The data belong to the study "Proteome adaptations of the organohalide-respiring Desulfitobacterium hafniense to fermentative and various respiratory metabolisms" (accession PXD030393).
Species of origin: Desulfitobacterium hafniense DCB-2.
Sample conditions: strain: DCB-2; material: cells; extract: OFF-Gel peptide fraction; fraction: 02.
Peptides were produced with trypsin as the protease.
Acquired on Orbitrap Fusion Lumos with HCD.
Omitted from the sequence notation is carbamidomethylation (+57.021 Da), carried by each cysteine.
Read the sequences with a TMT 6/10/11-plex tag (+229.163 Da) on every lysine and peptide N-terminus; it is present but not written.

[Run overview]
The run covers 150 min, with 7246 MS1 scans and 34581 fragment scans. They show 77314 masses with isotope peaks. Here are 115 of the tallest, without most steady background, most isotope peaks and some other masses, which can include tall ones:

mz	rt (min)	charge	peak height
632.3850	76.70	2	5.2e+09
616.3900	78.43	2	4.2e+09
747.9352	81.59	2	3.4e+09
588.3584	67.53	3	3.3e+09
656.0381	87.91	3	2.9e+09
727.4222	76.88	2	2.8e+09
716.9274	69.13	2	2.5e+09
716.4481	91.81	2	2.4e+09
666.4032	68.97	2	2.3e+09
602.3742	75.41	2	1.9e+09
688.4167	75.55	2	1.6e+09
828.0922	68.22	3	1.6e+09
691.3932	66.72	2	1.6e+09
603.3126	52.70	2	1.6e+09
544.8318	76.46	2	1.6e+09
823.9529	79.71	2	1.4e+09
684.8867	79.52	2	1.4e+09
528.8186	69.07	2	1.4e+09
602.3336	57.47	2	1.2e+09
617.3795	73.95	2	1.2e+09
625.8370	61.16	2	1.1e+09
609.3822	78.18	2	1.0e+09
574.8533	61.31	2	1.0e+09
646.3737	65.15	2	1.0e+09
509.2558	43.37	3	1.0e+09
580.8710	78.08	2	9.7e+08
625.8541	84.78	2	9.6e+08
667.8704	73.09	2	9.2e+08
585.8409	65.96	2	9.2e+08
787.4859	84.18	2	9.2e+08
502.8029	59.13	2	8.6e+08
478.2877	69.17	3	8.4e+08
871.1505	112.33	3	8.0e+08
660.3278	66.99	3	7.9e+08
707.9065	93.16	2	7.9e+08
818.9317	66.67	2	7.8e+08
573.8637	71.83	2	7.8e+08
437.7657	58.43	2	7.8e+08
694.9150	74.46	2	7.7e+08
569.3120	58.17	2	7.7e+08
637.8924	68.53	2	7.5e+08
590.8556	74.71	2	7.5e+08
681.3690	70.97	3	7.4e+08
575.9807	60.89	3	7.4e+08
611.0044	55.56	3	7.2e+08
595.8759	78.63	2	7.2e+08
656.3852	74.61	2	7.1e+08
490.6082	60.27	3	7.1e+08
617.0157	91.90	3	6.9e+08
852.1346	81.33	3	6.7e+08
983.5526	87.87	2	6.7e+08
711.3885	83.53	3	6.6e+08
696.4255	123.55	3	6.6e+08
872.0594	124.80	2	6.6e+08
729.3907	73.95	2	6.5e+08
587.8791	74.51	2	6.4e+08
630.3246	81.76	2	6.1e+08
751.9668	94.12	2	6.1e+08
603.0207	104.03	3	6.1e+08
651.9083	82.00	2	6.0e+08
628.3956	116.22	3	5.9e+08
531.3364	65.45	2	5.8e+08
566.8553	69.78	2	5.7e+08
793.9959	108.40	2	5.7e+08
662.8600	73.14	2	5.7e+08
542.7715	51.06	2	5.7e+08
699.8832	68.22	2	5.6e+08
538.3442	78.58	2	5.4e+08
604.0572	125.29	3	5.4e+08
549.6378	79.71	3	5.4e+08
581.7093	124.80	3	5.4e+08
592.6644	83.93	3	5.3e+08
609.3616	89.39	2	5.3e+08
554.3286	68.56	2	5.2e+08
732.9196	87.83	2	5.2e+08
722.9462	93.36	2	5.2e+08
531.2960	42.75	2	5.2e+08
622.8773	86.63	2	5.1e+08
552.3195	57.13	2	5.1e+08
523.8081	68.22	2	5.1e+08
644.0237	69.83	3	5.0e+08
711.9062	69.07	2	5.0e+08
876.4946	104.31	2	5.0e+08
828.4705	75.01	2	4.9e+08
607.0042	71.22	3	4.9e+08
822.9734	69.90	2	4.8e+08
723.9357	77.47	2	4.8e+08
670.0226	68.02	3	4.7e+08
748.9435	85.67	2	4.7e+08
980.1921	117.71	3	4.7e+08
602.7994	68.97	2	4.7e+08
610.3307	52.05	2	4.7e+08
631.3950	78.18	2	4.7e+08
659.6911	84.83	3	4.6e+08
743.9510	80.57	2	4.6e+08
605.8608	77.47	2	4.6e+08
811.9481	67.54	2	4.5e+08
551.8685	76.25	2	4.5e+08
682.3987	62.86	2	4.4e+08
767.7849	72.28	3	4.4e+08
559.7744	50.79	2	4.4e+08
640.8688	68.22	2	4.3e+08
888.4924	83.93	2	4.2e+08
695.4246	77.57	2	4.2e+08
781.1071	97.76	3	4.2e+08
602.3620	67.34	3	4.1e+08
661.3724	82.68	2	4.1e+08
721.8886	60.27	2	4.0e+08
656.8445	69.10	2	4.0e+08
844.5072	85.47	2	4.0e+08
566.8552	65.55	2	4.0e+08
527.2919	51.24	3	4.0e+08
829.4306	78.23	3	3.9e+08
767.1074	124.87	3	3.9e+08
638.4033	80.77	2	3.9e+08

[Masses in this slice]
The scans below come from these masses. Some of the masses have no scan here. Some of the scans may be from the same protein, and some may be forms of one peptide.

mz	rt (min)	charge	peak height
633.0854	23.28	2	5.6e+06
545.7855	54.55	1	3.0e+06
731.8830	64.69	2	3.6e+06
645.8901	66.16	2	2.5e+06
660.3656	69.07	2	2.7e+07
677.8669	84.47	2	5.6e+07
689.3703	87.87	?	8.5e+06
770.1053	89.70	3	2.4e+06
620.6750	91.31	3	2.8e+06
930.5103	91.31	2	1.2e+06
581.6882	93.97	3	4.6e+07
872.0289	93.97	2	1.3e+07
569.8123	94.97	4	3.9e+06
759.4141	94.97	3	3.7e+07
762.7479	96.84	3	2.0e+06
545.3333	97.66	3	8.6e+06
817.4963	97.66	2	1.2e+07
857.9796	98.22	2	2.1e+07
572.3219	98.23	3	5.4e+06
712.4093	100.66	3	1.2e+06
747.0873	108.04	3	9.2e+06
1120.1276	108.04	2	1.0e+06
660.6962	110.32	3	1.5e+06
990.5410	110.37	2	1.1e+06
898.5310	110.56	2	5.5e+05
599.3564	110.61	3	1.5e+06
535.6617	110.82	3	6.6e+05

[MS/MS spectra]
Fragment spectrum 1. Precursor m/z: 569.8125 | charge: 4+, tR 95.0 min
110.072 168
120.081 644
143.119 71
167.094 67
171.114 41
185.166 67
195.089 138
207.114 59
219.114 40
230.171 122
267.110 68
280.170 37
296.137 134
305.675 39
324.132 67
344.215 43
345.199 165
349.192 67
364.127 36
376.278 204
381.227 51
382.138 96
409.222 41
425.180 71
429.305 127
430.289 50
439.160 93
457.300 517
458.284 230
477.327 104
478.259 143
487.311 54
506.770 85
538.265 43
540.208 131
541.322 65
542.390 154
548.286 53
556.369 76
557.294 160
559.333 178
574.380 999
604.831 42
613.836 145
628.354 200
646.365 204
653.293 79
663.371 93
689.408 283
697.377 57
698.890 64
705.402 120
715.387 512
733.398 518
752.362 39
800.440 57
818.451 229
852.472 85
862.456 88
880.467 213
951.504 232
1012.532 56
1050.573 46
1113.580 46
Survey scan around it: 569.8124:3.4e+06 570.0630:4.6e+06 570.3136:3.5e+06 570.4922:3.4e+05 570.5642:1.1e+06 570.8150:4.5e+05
Peak assignments: y1 (376.278) | y2 (477.327) | y3 (574.380) | y4 (689.408) | y5 (818.451) | y6++ (478.259) | y7 (1012.532) | y7++ (506.770) | y8 (1113.580) | y8++ (557.294) | y9++ (613.836) | y10++ (663.371) | y11++ (698.890) | b1 (345.199) | b2 (458.284) | b3 (559.333) | b4 (646.365) | b5 (733.398) | b6 (880.467) | b7 (951.504) | b8 (1050.573) | y3-H2O (556.369) | y5-H2O (800.440) | y8-H2O++ (548.286) | y9-H2O++ (604.831) | b3-H2O (541.322) | b4-H2O (628.354) | b5-H2O (715.387) | b6-H2O (862.456) | a2 (430.289) | a5 (705.402) | a6 (852.472) | int(AV-CO) (143.119) | int(GH-CO) (167.094) | int(AV) (171.114) | int(GH) (195.089) | int(FA) (219.114) | int(HE) (267.110) | int(TGH) (296.137) | int(GHE) (324.132) | int(HED-H2O) (364.127) | int(HED) (382.138) | int(ITGH) (409.222) | int(TGHE) (425.180) | int(GHED) (439.160) | immonium H (110.072) | immonium F (120.081) | tag ion (230.171)
Assignment: DLTSSFAVITGHEDPTK (99%)

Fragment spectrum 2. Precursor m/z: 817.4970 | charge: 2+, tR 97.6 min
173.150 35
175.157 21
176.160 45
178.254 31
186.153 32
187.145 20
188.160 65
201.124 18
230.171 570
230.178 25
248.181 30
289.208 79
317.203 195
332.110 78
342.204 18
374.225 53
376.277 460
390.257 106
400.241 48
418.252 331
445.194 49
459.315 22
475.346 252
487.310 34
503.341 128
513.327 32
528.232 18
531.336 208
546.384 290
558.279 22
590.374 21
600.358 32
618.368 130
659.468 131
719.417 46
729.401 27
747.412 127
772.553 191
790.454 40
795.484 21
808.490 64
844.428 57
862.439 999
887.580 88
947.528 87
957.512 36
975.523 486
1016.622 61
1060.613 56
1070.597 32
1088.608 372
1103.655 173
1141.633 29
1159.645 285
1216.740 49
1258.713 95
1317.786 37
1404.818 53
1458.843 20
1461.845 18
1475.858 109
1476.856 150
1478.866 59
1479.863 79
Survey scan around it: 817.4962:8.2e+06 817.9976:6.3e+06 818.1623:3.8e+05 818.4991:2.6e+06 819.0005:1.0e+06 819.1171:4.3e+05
Peak assignments: y1 (376.277) | y2 (475.346) | y3 (546.384) | y4 (659.468) | y5 (772.553) | y6 (887.580) | y7 (1016.622) | y8 (1103.655) | y9 (1216.740) | y10 (1317.786) | b1 (317.203) | b2 (418.252) | b3 (531.336) | b4 (618.368) | b5 (747.412) | b6 (862.439) | b7 (975.523) | b8 (1088.608) | b9 (1159.645) | b10 (1258.713) | b2-H2O (400.241) | b3-H2O (513.327) | b4-H2O (600.358) | b5-H2O (729.401) | b6-H2O (844.428) | b7-H2O (957.512) | b8-H2O (1070.597) | b9-H2O (1141.633) | a1 (289.208) | a2 (390.257) | a3 (503.341) | a4 (590.374) | a5 (719.417) | a7 (947.528) | a8 (1060.613) | prec-H2O++ (808.490) | int(IS) (201.124) | int(SED) (332.110) | int(DLL) (342.204) | int(ISED) (445.194) | tag ion (230.171)
Assignment: STISEDLLAVK (99%)

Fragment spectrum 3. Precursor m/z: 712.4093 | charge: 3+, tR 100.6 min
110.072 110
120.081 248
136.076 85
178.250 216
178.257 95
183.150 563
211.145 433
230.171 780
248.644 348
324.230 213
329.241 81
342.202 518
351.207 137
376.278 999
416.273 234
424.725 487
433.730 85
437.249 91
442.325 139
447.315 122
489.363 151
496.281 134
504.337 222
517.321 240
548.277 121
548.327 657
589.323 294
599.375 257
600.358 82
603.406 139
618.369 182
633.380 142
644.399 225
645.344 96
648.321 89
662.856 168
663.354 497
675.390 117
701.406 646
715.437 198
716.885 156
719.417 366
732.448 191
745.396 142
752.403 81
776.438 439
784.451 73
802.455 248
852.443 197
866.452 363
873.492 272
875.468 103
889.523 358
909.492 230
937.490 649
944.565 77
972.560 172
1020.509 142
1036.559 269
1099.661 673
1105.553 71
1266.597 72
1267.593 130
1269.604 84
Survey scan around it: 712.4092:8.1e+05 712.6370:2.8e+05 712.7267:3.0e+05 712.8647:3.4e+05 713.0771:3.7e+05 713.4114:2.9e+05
Peak assignments: y1 (376.278) | y3 (548.327) | y4 (663.354) | y5 (776.438) | y6 (889.523) | y8 (1099.661) | b2 (416.273) | b3 (517.321) | b4 (618.369) | b5 (719.417) | b6 (866.452) | b7 (937.490) | b8 (1036.559) | y4-H2O (645.344) | b4-H2O (600.358) | b5-H2O (701.406) | b6-CH4SO (802.455) | b7-CH4SO (873.492) | b8-CH4SO (972.560) | a7 (909.492) | int(PI-CO) (183.150) | int(PI) (211.145) | int(PIL) (324.230) | int(LLD) (342.202) | tag ion (230.171)
Assignment: SVTTTM[Oxidation]AVPILLDGDK (99%)

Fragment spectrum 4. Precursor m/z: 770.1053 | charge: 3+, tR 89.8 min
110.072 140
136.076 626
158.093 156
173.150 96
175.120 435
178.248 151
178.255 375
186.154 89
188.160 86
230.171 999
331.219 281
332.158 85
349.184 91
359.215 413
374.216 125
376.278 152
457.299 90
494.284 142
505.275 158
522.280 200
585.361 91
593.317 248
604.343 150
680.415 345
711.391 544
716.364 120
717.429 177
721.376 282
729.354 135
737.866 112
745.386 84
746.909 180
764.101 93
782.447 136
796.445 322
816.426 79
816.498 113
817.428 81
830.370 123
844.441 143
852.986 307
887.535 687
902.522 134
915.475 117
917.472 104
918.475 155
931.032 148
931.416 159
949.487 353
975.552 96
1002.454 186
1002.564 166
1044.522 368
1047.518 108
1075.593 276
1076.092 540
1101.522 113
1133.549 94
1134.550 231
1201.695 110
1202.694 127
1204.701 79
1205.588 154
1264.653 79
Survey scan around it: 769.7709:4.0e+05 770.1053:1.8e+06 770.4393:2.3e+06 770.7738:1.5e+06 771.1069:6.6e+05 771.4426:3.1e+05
Peak assignments: y1 (175.120) | y3 (349.184) | y5 (505.275) | y6 (604.343) | y7 (717.429) | y8 (816.498) | y9 (887.535) | y10 (1002.564) | y11++ (680.415) | y16++ (975.552) | b1 (359.215) | b2 (522.280) | b3 (593.317) | b4 (721.376) | b6 (949.487) | b8++ (711.391) | b9++ (746.909) | b10++ (796.445) | b11++ (852.986) | b12++ (902.522) | b13++ (931.032) | y1-NH3 (158.093) | y3-NH3 (332.158) | b5-NH3 (817.428) | a1 (331.219) | a2 (494.284) | prec-H2O+++ (764.101) | immonium Y (136.076) | tag ion (230.171)
Assignment: EYAQLDKDAVLVGVSSR (99%)

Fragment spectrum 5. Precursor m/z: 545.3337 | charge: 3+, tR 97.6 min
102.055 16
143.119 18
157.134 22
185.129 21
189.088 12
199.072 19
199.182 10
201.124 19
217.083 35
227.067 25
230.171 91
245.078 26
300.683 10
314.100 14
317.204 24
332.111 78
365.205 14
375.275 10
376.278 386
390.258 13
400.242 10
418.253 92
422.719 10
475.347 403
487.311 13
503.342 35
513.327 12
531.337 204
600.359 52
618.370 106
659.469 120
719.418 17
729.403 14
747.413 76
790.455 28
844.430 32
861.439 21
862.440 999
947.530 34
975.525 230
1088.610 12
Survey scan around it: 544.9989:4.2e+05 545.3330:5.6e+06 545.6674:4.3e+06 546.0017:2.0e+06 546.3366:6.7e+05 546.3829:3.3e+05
Same neutral mass as scan 2, in a different charge state and at about the same time. The peaks in common include that scan's b4, b5, b6, b7, b8, y1, y2 and y4.
Peak assignments: y1 (376.278) | y2 (475.347) | y4 (659.469) | b1 (317.204) | b2 (418.253) | b3 (531.337) | b4 (618.370) | b5 (747.413) | b6 (862.440) | b7 (975.525) | b8 (1088.610) | b2-H2O (400.242) | b3-H2O (513.327) | b4-H2O (600.359) | b5-H2O (729.403) | b6-H2O (844.430) | a2 (390.258) | a3 (503.342) | a5 (719.418) | a7 (947.530) | int(LA-CO) (157.134) | int(LA) (185.129) | int(SE-CO) (189.088) | int(SE-H2O) (199.072) | int(IS) (201.124) | int(SE) (217.083) | int(ED-H2O) (227.067) | int(ED) (245.078) | int(SED-H2O) (314.100) | int(SED) (332.111) | immonium E (102.055) | tag ion (230.171)
Assignment: STISEDLLAVK (99%)

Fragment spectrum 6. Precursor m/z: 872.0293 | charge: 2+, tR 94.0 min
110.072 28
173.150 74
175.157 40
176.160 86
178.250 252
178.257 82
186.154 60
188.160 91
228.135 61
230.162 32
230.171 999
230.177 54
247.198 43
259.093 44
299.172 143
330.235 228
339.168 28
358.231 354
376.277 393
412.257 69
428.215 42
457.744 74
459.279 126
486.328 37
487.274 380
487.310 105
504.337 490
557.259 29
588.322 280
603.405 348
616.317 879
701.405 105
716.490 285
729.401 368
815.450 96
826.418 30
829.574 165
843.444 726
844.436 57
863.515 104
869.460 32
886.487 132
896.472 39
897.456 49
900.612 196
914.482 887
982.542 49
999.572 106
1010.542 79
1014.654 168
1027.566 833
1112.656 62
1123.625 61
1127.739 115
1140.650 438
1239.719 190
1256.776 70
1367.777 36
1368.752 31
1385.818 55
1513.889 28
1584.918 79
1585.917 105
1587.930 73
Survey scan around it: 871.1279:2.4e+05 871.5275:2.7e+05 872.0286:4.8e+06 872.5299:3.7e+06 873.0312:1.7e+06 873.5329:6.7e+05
Peak assignments: y1 (376.277) | y2 (504.337) | y3 (603.405) | y4 (716.490) | y5 (829.574) | y6 (900.612) | y7 (1014.654) | y8 (1127.739) | y9 (1256.776) | y10 (1385.818) | b1 (358.231) | b2 (487.274) | b3 (616.317) | b4 (729.401) | b5 (843.444) | b6 (914.482) | b7 (1027.566) | b8 (1140.650) | b9 (1239.719) | b10 (1367.777) | y2-H2O (486.328) | y2-NH3 (487.310) | b5-NH3 (826.418) | b6-H2O (896.472) | b6-NH3 (897.456) | b7-NH3 (1010.542) | b8-NH3 (1123.625) | a1 (330.235) | a2 (459.279) | a3 (588.322) | a4 (701.405) | a5 (815.450) | a6 (886.487) | a7 (999.572) | a8 (1112.656) | prec-NH3++ (863.515) | int(IN) (228.135) | int(EE) (259.093) | int(INA) (299.172) | int(INAL) (412.257) | int(EINA) (428.215) | tag ion (230.171)
Assignment: QEEINALLVQK (99%)

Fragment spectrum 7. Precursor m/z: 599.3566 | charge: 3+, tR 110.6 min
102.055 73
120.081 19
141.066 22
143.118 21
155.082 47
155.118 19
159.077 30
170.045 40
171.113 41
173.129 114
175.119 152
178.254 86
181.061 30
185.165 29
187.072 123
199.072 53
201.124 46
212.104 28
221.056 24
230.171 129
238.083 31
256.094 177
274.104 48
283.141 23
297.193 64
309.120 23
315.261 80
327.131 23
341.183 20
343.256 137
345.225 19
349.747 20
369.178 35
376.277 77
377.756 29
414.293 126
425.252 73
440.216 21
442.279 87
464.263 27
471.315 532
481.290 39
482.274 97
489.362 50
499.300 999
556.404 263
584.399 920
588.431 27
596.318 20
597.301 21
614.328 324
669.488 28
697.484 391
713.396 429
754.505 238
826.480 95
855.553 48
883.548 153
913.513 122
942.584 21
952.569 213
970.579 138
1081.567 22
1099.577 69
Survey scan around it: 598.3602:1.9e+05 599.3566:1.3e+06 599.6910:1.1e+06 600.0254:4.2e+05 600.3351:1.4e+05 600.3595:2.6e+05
Peak assignments: y1 (175.119) | y3 (345.225) | y4 (442.279) | y5 (499.300) | y6 (614.328) | y7 (713.396) | y8 (826.480) | y9 (913.513) | y11 (1099.577) | b1 (343.256) | b2 (414.293) | b3 (471.315) | b4 (584.399) | b5 (697.484) | b6 (754.505) | b7 (883.548) | b8 (970.579) | y4-NH3 (425.252) | y5-NH3 (482.274) | y6-H2O (596.318) | y6-NH3 (597.301) | y11-H2O (1081.567) | b8-H2O (952.569) | a1 (315.261) | a4 (556.404) | a5 (669.488) | a7 (855.553) | a8 (942.584) | int(GI-CO) (143.118) | int(GP) (155.082) | int(GE-CO) (159.077) | int(GI) (171.113) | int(SI-CO) (173.129) | int(GE) (187.072) | int(SI) (201.124) | int(GPG) (212.104) | int(GES-H2O) (256.094) | int(GES) (274.104) | int(DGPG) (327.131) | int(VDGP) (369.178) | immonium E (102.055) | tag ion (230.171)
Assignment: IAGIIGESIVDGPGIR (99%)

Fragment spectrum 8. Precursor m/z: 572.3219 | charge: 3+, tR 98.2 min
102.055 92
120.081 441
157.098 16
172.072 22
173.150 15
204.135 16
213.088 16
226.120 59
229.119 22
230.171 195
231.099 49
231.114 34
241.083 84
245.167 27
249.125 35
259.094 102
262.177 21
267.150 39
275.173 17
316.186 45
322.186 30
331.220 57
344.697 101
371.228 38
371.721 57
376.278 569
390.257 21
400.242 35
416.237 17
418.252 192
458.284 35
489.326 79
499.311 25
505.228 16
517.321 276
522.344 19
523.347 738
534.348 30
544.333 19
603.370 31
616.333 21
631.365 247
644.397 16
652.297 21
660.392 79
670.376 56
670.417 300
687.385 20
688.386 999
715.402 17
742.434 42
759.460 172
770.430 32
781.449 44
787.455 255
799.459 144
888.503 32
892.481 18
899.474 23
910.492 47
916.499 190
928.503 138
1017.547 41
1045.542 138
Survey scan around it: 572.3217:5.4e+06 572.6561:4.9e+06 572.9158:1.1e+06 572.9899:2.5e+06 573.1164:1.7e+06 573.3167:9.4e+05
Peak assignments: y1 (376.278) | y2 (523.347) | y2++ (262.177) | y3 (670.417) | y4 (799.459) | y5 (928.503) | b1 (331.220) | b2 (418.252) | b3 (517.321) | b4 (631.365) | b5 (688.386) | b6 (787.455) | b7 (916.499) | b8 (1045.542) | y4-H2O (781.449) | y5-H2O (910.492) | b2-H2O (400.242) | b3-H2O (499.311) | b5-H2O (670.376) | b6-NH3 (770.430) | b7-NH3 (899.474) | a2 (390.257) | a3 (489.326) | a4 (603.370) | a5 (660.392) | a6 (759.460) | a7 (888.503) | a8 (1017.547) | int(GV) (157.098) | int(NG) (172.072) | int(VE) (229.119) | int(EE-CO) (231.099) | int(EE-H2O) (241.083) | int(EE) (259.094) | immonium E (102.055) | immonium F (120.081) | tag ion (230.171)
Assignment: TSVNGVEEFFK (99%)

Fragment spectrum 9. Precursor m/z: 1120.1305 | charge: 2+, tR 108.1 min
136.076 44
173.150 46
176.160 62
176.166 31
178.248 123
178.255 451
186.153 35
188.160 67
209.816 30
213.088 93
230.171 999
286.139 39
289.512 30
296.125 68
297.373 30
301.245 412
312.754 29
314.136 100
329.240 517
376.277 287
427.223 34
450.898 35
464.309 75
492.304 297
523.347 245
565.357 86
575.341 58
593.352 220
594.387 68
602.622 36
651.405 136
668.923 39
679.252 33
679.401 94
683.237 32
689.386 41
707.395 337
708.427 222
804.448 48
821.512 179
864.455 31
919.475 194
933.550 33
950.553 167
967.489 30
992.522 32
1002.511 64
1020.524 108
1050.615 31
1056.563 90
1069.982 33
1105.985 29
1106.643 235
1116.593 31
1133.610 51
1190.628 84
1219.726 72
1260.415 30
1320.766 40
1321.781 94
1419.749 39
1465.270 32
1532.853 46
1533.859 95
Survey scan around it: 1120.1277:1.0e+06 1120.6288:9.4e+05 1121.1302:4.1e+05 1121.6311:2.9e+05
Peak assignments: y1 (376.277) | y2 (523.347) | y3 (594.387) | y4 (651.405) | y5 (708.427) | y6 (821.512) | y7 (950.553) | y9 (1106.643) | y10 (1219.726) | y11 (1320.766) | y13 (1532.853) | b1 (329.240) | b2 (492.304) | b3 (593.352) | b4 (707.395) | b5 (804.448) | b6 (919.475) | b7 (1020.524) | b8 (1133.610) | b9 (1190.628) | b3-H2O (575.341) | b4-H2O (689.386) | b7-H2O (1002.511) | a1 (301.245) | a2 (464.309) | a3 (565.357) | a4 (679.401) | a7 (992.522) | int(PD) (213.088) | int(GVE) (286.139) | int(PDT-H2O) (296.125) | int(PDT) (314.136) | int(PDTI) (427.223) | immonium Y (136.076) | tag ion (230.171)
Assignment: VYTNPDTIGVELGGAFK (99%)

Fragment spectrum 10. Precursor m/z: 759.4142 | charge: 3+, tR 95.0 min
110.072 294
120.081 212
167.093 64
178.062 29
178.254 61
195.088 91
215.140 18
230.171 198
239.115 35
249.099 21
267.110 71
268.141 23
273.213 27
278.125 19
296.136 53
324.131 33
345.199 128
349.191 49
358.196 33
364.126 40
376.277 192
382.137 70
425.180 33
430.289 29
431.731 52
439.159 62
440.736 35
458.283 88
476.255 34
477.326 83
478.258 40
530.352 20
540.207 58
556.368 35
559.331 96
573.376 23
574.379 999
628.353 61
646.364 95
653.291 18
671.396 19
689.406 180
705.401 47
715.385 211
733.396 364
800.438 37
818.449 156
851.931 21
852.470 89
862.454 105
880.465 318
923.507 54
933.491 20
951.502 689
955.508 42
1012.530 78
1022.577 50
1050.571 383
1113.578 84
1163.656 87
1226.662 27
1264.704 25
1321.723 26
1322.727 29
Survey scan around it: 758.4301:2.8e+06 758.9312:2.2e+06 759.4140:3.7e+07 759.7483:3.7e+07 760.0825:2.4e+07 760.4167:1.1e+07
Same neutral mass as scan 1, in a different charge state and at about the same time. The peaks in common include that scan's y1, y2, y3, y4, y5, y6++, y7 and y8.
Peak assignments: y1 (376.277) | y2 (477.326) | y3 (574.379) | y4 (689.406) | y5 (818.449) | y6 (955.508) | y6++ (478.258) | y7 (1012.530) | y8 (1113.578) | y9 (1226.662) | b1 (345.199) | b2 (458.283) | b3 (559.331) | b4 (646.364) | b5 (733.396) | b6 (880.465) | b7 (951.502) | b8 (1050.571) | b9 (1163.656) | b10 (1264.704) | b11 (1321.723) | b14++ (851.931) | y3-H2O (556.368) | y4-H2O (671.396) | y5-H2O (800.438) | b4-H2O (628.353) | b5-H2O (715.385) | b6-H2O (862.454) | b7-H2O (933.491) | a2 (430.289) | a5 (705.401) | a6 (852.470) | a7 (923.507) | a8 (1022.577) | int(GH-CO) (167.093) | int(GH) (195.088) | int(LT) (215.140) | int(HE-CO) (239.115) | int(HE-H2O) (249.099) | int(HE) (267.110) | int(TGH-H2O) (278.125) | int(TGH) (296.136) | int(GHE) (324.131) | int(HED-H2O) (364.126) | int(HED) (382.137) | int(TGHE) (425.180) | int(GHED) (439.159) | immonium H (110.072) | immonium F (120.081) | tag ion (230.171) | b11 isotope (1322.727)
Assignment: DLTSSFAVITGHEDPTK (99%)

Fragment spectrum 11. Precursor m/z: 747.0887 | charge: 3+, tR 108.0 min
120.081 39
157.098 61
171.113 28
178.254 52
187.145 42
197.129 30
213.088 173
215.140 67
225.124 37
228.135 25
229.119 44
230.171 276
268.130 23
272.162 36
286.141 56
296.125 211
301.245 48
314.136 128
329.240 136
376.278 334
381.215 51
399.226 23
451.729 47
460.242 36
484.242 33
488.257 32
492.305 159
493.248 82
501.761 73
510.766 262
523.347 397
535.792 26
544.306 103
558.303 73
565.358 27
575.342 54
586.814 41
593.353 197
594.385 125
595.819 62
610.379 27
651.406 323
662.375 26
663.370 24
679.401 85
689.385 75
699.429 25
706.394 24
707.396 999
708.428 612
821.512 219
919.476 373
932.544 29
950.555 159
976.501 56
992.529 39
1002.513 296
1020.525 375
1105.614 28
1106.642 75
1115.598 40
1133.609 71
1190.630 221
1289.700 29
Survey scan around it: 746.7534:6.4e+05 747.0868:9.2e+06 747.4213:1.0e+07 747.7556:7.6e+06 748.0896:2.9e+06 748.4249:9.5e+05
Same neutral mass as scan 9, in a different charge state and at about the same time. The peaks in common include scan 9's y1, y2, y3, y4, y5, y6, y7 and y9.
Peak assignments: y1 (376.278) | y2 (523.347) | y3 (594.385) | y4 (651.406) | y5 (708.428) | y6 (821.512) | y7 (950.555) | y9 (1106.642) | b1 (329.240) | b2 (492.305) | b3 (593.353) | b4 (707.396) | b6 (919.476) | b7 (1020.525) | b8 (1133.609) | b9 (1190.630) | b10 (1289.700) | y7-H2O (932.544) | b3-H2O (575.342) | b4-H2O (689.385) | b7-H2O (1002.513) | b8-H2O (1115.598) | a1 (301.245) | a3 (565.358) | a4 (679.401) | a7 (992.529) | a8 (1105.614) | int(GV) (157.098) | int(IG) (171.113) | int(TI-CO) (187.145) | int(TI-H2O) (197.129) | int(PD) (213.088) | int(TI) (215.140) | int(LGG) (228.135) | int(VE) (229.119) | int(GVE-H2O) (268.130) | int(TIG) (272.162) | int(GVE) (286.141) | int(PDT-H2O) (296.125) | int(PDT) (314.136) | int(IGVE) (399.226) | int(PDTIG) (484.242) | immonium F (120.081) | tag ion (230.171)
Assignment: VYTNPDTIGVELGGAFK (99%)

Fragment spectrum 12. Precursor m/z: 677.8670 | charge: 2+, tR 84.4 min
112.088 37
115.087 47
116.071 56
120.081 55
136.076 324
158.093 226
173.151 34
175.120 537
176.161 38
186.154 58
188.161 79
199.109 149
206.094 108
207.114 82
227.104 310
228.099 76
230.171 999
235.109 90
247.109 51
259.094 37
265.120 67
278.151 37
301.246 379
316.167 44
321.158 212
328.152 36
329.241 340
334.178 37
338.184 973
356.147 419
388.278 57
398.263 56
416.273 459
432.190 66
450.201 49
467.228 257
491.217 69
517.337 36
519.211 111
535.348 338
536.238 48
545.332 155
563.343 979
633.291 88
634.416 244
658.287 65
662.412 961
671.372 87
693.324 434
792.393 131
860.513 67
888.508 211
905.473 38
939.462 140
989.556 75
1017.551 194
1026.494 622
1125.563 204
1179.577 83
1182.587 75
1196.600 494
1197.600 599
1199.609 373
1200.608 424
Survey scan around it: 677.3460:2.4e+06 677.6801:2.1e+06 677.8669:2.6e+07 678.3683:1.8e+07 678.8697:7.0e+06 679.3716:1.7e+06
Peak assignments: y1 (175.120) | y2 (338.184) | y3 (467.228) | y5 (693.324) | y6 (792.393) | y7 (939.462) | y8 (1026.494) | b1 (329.241) | b2 (416.273) | b3 (563.343) | b4 (662.412) | b6 (888.508) | b7 (1017.551) | y1-NH3 (158.093) | y2-NH3 (321.158) | y3-NH3 (450.201) | b2-H2O (398.263) | b3-H2O (545.332) | a1 (301.246) | a2 (388.278) | a3 (535.348) | a4 (634.416) | a6 (860.513) | a7 (989.556) | int(PE-CO) (199.109) | int(SF-CO) (207.114) | int(PE) (227.104) | int(SF) (235.109) | int(EE) (259.094) | int(SFV-H2O) (316.167) | int(SFV) (334.178) | int(PEE) (356.147) | int(PEEY) (519.211) | immonium R-NH3 (112.088) | immonium F (120.081) | immonium Y (136.076) | tag ion (230.171)
Assignment: VSFVPEEYR (99%)

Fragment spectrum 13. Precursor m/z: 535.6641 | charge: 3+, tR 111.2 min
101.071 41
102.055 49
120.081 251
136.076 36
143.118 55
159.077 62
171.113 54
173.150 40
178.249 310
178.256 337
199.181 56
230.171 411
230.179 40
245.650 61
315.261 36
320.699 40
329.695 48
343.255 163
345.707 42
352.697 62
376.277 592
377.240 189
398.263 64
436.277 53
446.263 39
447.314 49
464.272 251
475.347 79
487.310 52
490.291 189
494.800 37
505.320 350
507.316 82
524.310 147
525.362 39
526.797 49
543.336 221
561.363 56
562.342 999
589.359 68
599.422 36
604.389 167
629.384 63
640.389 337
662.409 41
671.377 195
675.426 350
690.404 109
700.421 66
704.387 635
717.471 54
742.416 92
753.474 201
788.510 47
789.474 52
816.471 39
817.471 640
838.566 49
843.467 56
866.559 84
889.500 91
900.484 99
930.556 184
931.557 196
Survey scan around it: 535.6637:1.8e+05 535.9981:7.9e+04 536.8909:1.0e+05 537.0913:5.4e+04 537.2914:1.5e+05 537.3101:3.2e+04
Peak assignments: y1 (376.277) | y2 (505.320) | y3 (562.342) | y4 (675.426) | y5 (788.510) | b1 (343.255) | b2 (490.291) | b3 (589.359) | b4 (704.387) | b5 (817.471) | b6 (930.556) | y2-H2O (487.310) | b3-CH4SO (525.362) | b4-CH4SO (640.389) | b5-CH4SO (753.474) | b6-CH4SO (866.559) | a1 (315.261) | a3 (561.363) | a5 (789.474) | int(LG-CO) (143.118) | int(LG) (171.113) | immonium E (102.055) | tag ion (230.171) | b6 isotope (931.557)
Assignment: LM[Oxidation]VDLLLGEK (99%)
Likely interfering peptide: LEAFQALVEK (3+, m/z 535.99): b3 (543.336) | y3 (604.389) | b4 (690.404) | y4 (717.471) | b6 (889.500)

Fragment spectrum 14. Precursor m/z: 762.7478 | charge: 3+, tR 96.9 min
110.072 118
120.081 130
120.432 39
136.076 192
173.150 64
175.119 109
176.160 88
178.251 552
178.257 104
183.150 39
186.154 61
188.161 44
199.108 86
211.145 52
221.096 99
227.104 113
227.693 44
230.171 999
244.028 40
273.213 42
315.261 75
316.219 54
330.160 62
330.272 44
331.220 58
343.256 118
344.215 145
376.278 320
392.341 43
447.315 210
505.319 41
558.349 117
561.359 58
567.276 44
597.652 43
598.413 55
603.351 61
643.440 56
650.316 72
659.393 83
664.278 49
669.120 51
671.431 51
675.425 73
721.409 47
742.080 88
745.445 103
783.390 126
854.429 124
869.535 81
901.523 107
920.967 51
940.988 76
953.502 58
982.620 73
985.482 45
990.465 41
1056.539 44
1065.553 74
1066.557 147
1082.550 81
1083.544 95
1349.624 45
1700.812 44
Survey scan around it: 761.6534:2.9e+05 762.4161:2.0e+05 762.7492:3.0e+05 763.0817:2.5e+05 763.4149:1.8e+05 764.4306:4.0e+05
Peak assignments: y1 (376.278) | y2 (447.315) | y4 (675.425) | y6 (901.523) | b1 (344.215) | b4 (783.390) | b5 (854.429) | b6 (953.502) | b7 (1082.550) | a1 (316.219) | immonium F (120.081) | immonium Y (136.076) | tag ion (230.171) | b7 isotope (1083.544)
Assignment: NFYEAVEFRPELDAK (99%)

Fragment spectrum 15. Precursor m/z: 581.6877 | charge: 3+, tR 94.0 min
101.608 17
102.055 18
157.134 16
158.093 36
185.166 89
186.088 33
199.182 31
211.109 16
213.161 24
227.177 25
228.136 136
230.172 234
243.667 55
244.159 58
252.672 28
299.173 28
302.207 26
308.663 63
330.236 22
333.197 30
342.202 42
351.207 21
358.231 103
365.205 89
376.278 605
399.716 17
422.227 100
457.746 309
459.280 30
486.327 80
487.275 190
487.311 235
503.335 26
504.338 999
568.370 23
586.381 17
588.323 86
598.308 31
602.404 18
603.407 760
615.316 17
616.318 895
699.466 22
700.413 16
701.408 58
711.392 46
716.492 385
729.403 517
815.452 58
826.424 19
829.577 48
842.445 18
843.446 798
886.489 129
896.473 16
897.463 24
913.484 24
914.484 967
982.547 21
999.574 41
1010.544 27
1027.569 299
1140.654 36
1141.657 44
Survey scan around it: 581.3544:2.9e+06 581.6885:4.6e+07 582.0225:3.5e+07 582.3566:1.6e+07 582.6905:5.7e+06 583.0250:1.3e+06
The same neutral mass as scan 6, at another charge and at about the same time. Recurring here: scan 6's b6, b7, b8, y1, y2, y3, y4 and y5.
Peak assignments: y1 (376.278) | y2 (504.338) | y2++ (252.672) | y3 (603.407) | y3++ (302.207) | y4 (716.492) | y5 (829.577) | b1 (358.231) | b2 (487.275) | b3 (616.318) | b4 (729.403) | b5 (843.446) | b6 (914.484) | b7 (1027.569) | b8 (1140.654) | y2-H2O (486.327) | y2-NH3 (487.311) | y2-NH3++ (244.159) | y3-NH3 (586.381) | y4-NH3 (699.466) | b3-H2O (598.308) | b4-H2O (711.392) | b5-NH3 (826.424) | b6-H2O (896.473) | b6-NH3 (897.463) | b7-NH3 (1010.544) | a1 (330.236) | a2 (459.280) | a3 (588.323) | a4 (701.408) | a5 (815.452) | a6 (886.489) | a7 (999.574) | int(NA-CO) (158.093) | int(LV-CO) (185.166) | int(NA) (186.088) | int(LL-CO) (199.182) | int(LV) (213.161) | int(LL) (227.177) | int(IN) (228.136) | int(INA) (299.173) | immonium E (102.055) | tag ion (230.172) | b8 isotope (1141.657)
Assignment: QEEINALLVQK (99%)

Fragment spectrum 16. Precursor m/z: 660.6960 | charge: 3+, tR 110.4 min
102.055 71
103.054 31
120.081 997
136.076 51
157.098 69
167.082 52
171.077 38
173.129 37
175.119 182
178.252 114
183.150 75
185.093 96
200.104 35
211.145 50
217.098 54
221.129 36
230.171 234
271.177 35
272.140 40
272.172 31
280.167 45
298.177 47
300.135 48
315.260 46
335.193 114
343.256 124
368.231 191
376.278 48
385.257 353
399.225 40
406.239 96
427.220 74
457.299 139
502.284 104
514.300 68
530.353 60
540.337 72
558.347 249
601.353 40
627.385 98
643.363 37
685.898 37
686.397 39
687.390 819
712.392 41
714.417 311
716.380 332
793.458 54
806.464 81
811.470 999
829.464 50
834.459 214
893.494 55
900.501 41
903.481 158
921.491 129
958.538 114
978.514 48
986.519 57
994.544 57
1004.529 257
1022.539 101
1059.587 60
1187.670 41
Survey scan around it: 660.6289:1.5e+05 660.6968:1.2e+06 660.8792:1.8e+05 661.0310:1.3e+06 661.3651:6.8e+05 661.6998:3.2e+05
Peak assignments: y1 (175.119) | y3 (385.257) | y4 (514.300) | y5 (627.385) | y6 (714.417) | y7 (811.470) | y7++ (406.239) | y8 (958.538) | y9 (1059.587) | b1 (343.256) | b2 (457.299) | b3 (558.347) | b4 (687.390) | b5 (834.459) | b6 (921.491) | b7 (1022.539) | y2-NH3 (271.177) | y3-NH3 (368.231) | y7-H2O (793.458) | b3-H2O (540.337) | b6-H2O (903.481) | b7-H2O (1004.529) | a1 (315.260) | a3 (530.353) | a5 (806.464) | a6 (893.494) | a7 (994.544) | int(PS-CO) (157.098) | int(PS-H2O) (167.082) | int(PI-CO) (183.150) | int(PS) (185.093) | int(PI) (211.145) | int(PSL-H2O) (280.167) | int(PSL) (298.177) | int(PSLE) (427.220) | immonium E (102.055) | immonium F (120.081) | tag ion (230.171)
Assignment: LNTEFSTFPSLEPIR (99%)

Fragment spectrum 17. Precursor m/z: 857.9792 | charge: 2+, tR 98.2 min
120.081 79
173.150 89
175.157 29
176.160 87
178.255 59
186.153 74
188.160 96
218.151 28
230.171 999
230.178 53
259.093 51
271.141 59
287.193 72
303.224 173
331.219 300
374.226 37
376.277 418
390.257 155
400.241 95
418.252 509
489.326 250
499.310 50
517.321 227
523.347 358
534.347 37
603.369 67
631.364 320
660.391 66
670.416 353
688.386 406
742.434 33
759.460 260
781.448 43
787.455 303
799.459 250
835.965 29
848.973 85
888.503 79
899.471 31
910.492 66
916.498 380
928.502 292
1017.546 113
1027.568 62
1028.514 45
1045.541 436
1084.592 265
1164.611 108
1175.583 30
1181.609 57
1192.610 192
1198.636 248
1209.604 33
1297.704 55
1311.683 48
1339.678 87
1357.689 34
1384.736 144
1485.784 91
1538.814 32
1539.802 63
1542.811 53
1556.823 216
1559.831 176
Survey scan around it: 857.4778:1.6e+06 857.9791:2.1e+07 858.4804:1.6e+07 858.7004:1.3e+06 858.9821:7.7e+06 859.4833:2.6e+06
The same neutral mass as scan 8, at another charge and at about the same time. The peaks in common include scan 8's b6, b7, b8, y1, y2, y3, y4 and y5.
Peak assignments: y1 (376.277) | y2 (523.347) | y3 (670.416) | y4 (799.459) | y5 (928.502) | y6 (1027.568) | y7 (1084.592) | y8 (1198.636) | y9 (1297.704) | y10 (1384.736) | b1 (331.219) | b2 (418.252) | b3 (517.321) | b4 (631.364) | b5 (688.386) | b6 (787.455) | b7 (916.498) | b8 (1045.541) | b9 (1192.610) | b10 (1339.678) | y4-H2O (781.448) | y5-H2O (910.492) | y8-NH3 (1181.609) | b2-H2O (400.241) | b3-H2O (499.310) | b7-NH3 (899.471) | b8-NH3 (1028.514) | b9-NH3 (1175.583) | a1 (303.224) | a2 (390.257) | a3 (489.326) | a4 (603.369) | a5 (660.391) | a6 (759.460) | a7 (888.503) | a8 (1017.546) | a9 (1164.611) | a10 (1311.683) | prec-H2O++ (848.973) | int(EE) (259.093) | int(VNG) (271.141) | immonium F (120.081) | tag ion (230.171)
Assignment: TSVNGVEEFFK (99%)

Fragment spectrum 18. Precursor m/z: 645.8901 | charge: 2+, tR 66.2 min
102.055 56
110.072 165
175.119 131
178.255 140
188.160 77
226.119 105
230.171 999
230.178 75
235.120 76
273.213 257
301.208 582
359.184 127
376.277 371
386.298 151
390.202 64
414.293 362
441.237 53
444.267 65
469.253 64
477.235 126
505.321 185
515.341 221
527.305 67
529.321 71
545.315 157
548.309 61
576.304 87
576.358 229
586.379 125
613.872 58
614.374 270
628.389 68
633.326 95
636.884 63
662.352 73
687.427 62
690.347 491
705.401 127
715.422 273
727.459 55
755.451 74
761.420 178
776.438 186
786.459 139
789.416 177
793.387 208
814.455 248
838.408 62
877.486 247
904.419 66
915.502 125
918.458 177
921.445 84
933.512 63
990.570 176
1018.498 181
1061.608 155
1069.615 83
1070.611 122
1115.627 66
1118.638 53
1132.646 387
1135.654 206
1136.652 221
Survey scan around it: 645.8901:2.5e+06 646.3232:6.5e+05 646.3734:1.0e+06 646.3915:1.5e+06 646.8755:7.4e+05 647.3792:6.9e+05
Peak assignments: y1 (376.277) | y2 (505.321) | y3 (576.358) | b5 (715.422) | b6 (786.459) | b7 (915.502) | a5 (687.427) | prec-H2O++ (636.884) | immonium E (102.055) | tag ion (230.171)
Assignment: IGSDLAEK (50%)

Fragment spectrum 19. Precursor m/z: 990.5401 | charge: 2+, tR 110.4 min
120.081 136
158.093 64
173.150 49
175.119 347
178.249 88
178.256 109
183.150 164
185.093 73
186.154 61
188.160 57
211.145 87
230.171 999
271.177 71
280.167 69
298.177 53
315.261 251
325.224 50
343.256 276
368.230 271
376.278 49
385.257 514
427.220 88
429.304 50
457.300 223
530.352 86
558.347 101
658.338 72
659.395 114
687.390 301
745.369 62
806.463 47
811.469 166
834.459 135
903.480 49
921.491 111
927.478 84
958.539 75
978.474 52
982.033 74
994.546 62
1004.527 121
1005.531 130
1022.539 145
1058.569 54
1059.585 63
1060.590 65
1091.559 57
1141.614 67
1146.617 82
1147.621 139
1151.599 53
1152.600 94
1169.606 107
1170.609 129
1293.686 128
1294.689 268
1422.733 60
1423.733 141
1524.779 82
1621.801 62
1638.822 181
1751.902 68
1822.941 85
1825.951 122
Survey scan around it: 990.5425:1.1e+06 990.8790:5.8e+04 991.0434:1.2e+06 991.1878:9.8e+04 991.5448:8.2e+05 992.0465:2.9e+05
The same neutral mass as scan 16, at another charge and at about the same time. The peaks in common include that scan's b5, b6, b7, y1, y3, y7, y8 and y9.
Peak assignments: y1 (175.119) | y3 (385.257) | y7 (811.469) | y8 (958.539) | y9 (1059.585) | y10 (1146.617) | y11 (1293.686) | y12 (1422.733) | b1 (343.256) | b2 (457.300) | b3 (558.347) | b4 (687.390) | b5 (834.459) | b6 (921.491) | b7 (1022.539) | b8 (1169.606) | y1-NH3 (158.093) | y2-NH3 (271.177) | y3-NH3 (368.230) | b6-H2O (903.480) | b7-H2O (1004.527) | b8-H2O (1151.599) | a1 (315.261) | a2 (429.304) | a3 (530.352) | a4 (659.395) | a5 (806.463) | a7 (994.546) | a8 (1141.614) | prec-NH3++ (982.033) | int(PI-CO) (183.150) | int(PS) (185.093) | int(PI) (211.145) | int(PSL-H2O) (280.167) | int(PSL) (298.177) | int(PSLE) (427.220) | immonium F (120.081) | tag ion (230.171) | b7-H2O isotope (1005.531) | y9 isotope (1060.590) | b8 isotope (1170.609)
Assignment: LNTEFSTFPSLEPIR (99%)

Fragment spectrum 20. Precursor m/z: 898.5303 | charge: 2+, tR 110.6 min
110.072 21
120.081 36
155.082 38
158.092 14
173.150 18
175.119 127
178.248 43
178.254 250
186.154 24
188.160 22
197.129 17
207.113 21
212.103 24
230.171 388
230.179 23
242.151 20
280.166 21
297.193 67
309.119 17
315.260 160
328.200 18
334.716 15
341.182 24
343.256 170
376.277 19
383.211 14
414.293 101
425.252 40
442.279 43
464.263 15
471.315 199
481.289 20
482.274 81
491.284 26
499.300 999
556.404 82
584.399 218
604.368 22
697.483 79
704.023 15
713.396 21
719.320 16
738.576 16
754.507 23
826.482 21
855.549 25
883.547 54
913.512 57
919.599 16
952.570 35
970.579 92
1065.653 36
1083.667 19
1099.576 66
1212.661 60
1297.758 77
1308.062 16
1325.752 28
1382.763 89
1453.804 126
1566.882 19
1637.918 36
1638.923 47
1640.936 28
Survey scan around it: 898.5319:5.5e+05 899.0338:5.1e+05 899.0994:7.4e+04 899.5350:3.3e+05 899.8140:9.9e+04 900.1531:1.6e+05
The same neutral mass as scan 7, in a different charge state and at about the same time. Shared peaks include scan 7's b8, y1, y4, y5, y7, y8, y9 and y11.
Peak assignments: y1 (175.119) | y4 (442.279) | y5 (499.300) | y7 (713.396) | y8 (826.482) | y9 (913.512) | y11 (1099.576) | y12 (1212.661) | y13 (1325.752) | y14 (1382.763) | y15 (1453.804) | b1 (343.256) | b2 (414.293) | b3 (471.315) | b4 (584.399) | b5 (697.483) | b6 (754.507) | b7 (883.547) | b8 (970.579) | b9 (1083.667) | b11 (1297.758) | y1-NH3 (158.092) | y3-NH3 (328.200) | y4-NH3 (425.252) | y5-NH3 (482.274) | b8-H2O (952.570) | b9-H2O (1065.653) | a1 (315.260) | a4 (556.404) | a7 (855.549) | int(GP) (155.082) | int(GPG) (212.103) | int(AGI) (242.151) | tag ion (230.171)
Assignment: IAGIIGESIVDGPGIR (99%)

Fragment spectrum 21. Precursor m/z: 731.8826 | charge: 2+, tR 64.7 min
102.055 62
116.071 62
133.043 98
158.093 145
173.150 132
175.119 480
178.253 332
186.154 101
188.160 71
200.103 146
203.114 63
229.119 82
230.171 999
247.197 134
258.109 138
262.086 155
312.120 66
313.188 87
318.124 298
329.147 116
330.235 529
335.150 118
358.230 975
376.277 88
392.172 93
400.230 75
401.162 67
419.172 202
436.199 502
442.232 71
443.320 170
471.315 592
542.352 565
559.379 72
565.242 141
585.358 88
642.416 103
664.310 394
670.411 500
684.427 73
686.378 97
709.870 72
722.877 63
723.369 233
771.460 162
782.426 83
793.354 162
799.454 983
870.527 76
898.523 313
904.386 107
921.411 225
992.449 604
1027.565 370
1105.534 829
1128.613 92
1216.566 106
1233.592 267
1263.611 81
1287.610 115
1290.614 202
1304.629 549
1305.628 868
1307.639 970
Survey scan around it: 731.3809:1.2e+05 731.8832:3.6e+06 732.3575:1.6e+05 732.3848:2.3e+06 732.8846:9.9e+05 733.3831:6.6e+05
Peak assignments: y1 (175.119) | y2 (335.150) | y3 (436.199) | y4 (565.242) | y5 (664.310) | y6 (793.354) | y7 (921.411) | y8 (992.449) | y9 (1105.534) | b1 (358.230) | b2 (471.315) | b3 (542.352) | b4 (670.411) | b5 (799.454) | b6 (898.523) | b7 (1027.565) | b8 (1128.613) | y1-NH3 (158.093) | y2-NH3 (318.124) | y3-NH3 (419.172) | y7-NH3 (904.386) | b5-NH3 (782.426) | a1 (330.235) | a2 (443.320) | a4 (642.416) | a5 (771.460) | a6 (870.527) | prec-H2O++ (722.877) | prec-NH3++ (723.369) | int(AQ) (200.103) | int(EV) (229.119) | int(QE) (258.109) | int(TC) (262.086) | int(LAQ) (313.188) | int(AQE) (329.147) | int(LAQE) (442.232) | immonium E (102.055) | immonium C(cam) (133.043) | tag ion (230.171)
Assignment: QLAQEVETCR (99%)

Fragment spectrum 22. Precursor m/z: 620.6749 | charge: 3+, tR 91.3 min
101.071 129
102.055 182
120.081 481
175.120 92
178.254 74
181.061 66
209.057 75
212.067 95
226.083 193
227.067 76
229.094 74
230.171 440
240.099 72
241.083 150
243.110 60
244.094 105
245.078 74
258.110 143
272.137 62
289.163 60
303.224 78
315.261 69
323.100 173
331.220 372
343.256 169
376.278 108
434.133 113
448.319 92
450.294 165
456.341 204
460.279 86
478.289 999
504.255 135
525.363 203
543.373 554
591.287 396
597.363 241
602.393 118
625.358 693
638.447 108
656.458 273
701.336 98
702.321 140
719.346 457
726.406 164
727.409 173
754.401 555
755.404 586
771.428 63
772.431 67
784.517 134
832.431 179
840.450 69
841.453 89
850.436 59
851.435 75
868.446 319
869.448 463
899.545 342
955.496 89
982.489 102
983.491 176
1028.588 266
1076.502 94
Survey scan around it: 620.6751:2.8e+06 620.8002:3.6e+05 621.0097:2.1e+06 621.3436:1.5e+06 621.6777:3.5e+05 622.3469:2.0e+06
Peak assignments: y1 (175.120) | y2 (289.163) | y4 (504.255) | y5 (591.287) | y6 (719.346) | y7 (832.431) | y9 (1076.502) | b1 (343.256) | b2 (456.341) | b3 (543.373) | b4 (656.458) | b5 (784.517) | b6 (899.545) | b7 (1028.588) | y2-NH3 (272.137) | y6-H2O (701.336) | y6-NH3 (702.321) | b3-H2O (525.363) | b4-H2O (638.447) | a1 (315.261) | immonium Q (101.071) | immonium E (102.055) | tag ion (230.171)
Assignment: ILSLQDEIQSSQNR (99%)

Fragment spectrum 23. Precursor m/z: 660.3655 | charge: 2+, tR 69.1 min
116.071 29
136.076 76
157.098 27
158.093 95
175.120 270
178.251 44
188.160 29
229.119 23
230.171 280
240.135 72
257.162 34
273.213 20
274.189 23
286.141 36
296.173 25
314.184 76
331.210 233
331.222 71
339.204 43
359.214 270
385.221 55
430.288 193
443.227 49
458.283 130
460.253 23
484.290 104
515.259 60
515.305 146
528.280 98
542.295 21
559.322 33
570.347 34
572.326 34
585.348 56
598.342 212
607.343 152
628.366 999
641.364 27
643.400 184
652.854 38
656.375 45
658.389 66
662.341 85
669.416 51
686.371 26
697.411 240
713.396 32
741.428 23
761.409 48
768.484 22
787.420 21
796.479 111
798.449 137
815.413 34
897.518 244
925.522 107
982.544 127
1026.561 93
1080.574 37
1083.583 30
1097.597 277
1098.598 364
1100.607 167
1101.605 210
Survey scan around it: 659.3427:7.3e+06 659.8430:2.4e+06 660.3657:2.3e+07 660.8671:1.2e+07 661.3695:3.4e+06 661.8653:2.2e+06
Peak assignments: y1 (175.120) | y2 (274.189) | y3 (331.210) | y4 (460.253) | y5 (559.322) | y6 (658.389) | b1 (359.214) | b2 (458.283) | b3 (515.305) | b4 (662.341) | b5 (761.409) | y1-NH3 (158.093) | y2-NH3 (257.162) | y3-NH3 (314.184) | y4-NH3 (443.227) | y5-NH3 (542.295) | y6-NH3 (641.364) | y7-CH4SO (741.428) | y7-H2O (787.420) | y8-CH4SO (798.449) | y9-CH4SO (897.518) | b4-CH4SO (598.342) | b5-CH4SO (697.411) | b6-CH4SO (796.479) | b7-CH4SO (925.522) | b8-CH4SO (982.544) | a1 (331.222) | a2 (430.288) | prec-CH4SO++ (628.366) | int(VEG) (286.141) | tag ion (230.171)
Assignment: EVGM[Oxidation]VVEGVR (99%)

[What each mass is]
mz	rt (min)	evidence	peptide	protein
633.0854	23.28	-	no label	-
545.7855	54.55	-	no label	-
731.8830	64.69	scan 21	QLAQEVETCR	Chromosome segregation ATPase-like protein (B8FRF7)
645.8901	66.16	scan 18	IGSDLAEK (uncertain)	Nucleotidyl transferase AbiEii/AbiGii toxin family protein (B8FXQ0), if the peptide is right
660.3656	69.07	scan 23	EVGM[Oxidation]VVEGVR	gpsA
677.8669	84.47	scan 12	VSFVPEEYR	uroporphyrinogen-III C-methyltransferase (B8G2M1)
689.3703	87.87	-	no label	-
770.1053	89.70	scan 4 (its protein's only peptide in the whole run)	EYAQLDKDAVLVGVSSR	mraZ (rests on one peptide)
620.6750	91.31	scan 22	ILSLQDEIQSSQNR	Chromosome segregation ATPase-like protein (B8FRF7)
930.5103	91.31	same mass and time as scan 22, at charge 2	ILSLQDEIQSSQNR	Chromosome segregation ATPase-like protein (B8FRF7)
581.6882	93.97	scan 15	QEEINALLVQK	uroporphyrinogen-III C-methyltransferase (B8G2M1)
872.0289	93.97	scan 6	QEEINALLVQK	uroporphyrinogen-III C-methyltransferase (B8G2M1)
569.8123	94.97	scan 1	DLTSSFAVITGHEDPTK	uroporphyrinogen-III C-methyltransferase (B8G2M1)
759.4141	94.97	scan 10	DLTSSFAVITGHEDPTK	uroporphyrinogen-III C-methyltransferase (B8G2M1)
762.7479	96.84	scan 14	NFYEAVEFRPELDAK	Chromosome segregation ATPase-like protein (B8FRF7)
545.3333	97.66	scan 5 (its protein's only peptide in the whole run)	STISEDLLAVK	Purine operon repressor, PurR (B8FY53) (rests on one peptide)
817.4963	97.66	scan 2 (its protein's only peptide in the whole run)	STISEDLLAVK	Purine operon repressor, PurR (B8FY53) (rests on one peptide)
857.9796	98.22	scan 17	TSVNGVEEFFK	uroporphyrinogen-III C-methyltransferase (B8G2M1)
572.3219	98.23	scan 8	TSVNGVEEFFK	uroporphyrinogen-III C-methyltransferase (B8G2M1)
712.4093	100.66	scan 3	SVTTTM[Oxidation]AVPILLDGDK	Chromosome segregation ATPase-like protein (B8FRF7)
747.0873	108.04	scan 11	VYTNPDTIGVELGGAFK	gpsA
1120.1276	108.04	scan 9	VYTNPDTIGVELGGAFK	gpsA
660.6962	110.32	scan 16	LNTEFSTFPSLEPIR	Chromosome segregation ATPase-like protein (B8FRF7)
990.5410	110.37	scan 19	LNTEFSTFPSLEPIR	Chromosome segregation ATPase-like protein (B8FRF7)
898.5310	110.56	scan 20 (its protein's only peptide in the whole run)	IAGIIGESIVDGPGIR	Anaerobic ribonucleoside-triphosphate reductase-activating protein (B8G1P4) (rests on one peptide)
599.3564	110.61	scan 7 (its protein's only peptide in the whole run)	IAGIIGESIVDGPGIR	Anaerobic ribonucleoside-triphosphate reductase-activating protein (B8G1P4) (rests on one peptide)
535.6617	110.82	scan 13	LM[Oxidation]VDLLLGEK	Chromosome segregation ATPase-like protein (B8FRF7)

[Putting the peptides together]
- Scans 1, 6, 8, 10, 12, 15 and 17: 4 peptides of uroporphyrinogen-III C-methyltransferase (Dhaf_3353, B8G2M1). These scans cover residues 67-77, 136-152, 313-323 and 358-366 of its 504 residues.
- Scans 3, 13, 14, 16, 19, 21 and 22: 6 peptides of Chromosome segregation ATPase-like protein (Dhaf_2035, B8FRF7). These scans cover residues 42-57, 71-80, 451-460, 614-628, 742-755 and 773-787 of its 1370 residues.
- Scans 9, 11 and 23: 2 peptides of Glycerol-3-phosphate dehydrogenase [NAD(P)+] (gpsA, Q24VA4). These scans cover residues 172-188 and 272-281 of its 352 residues.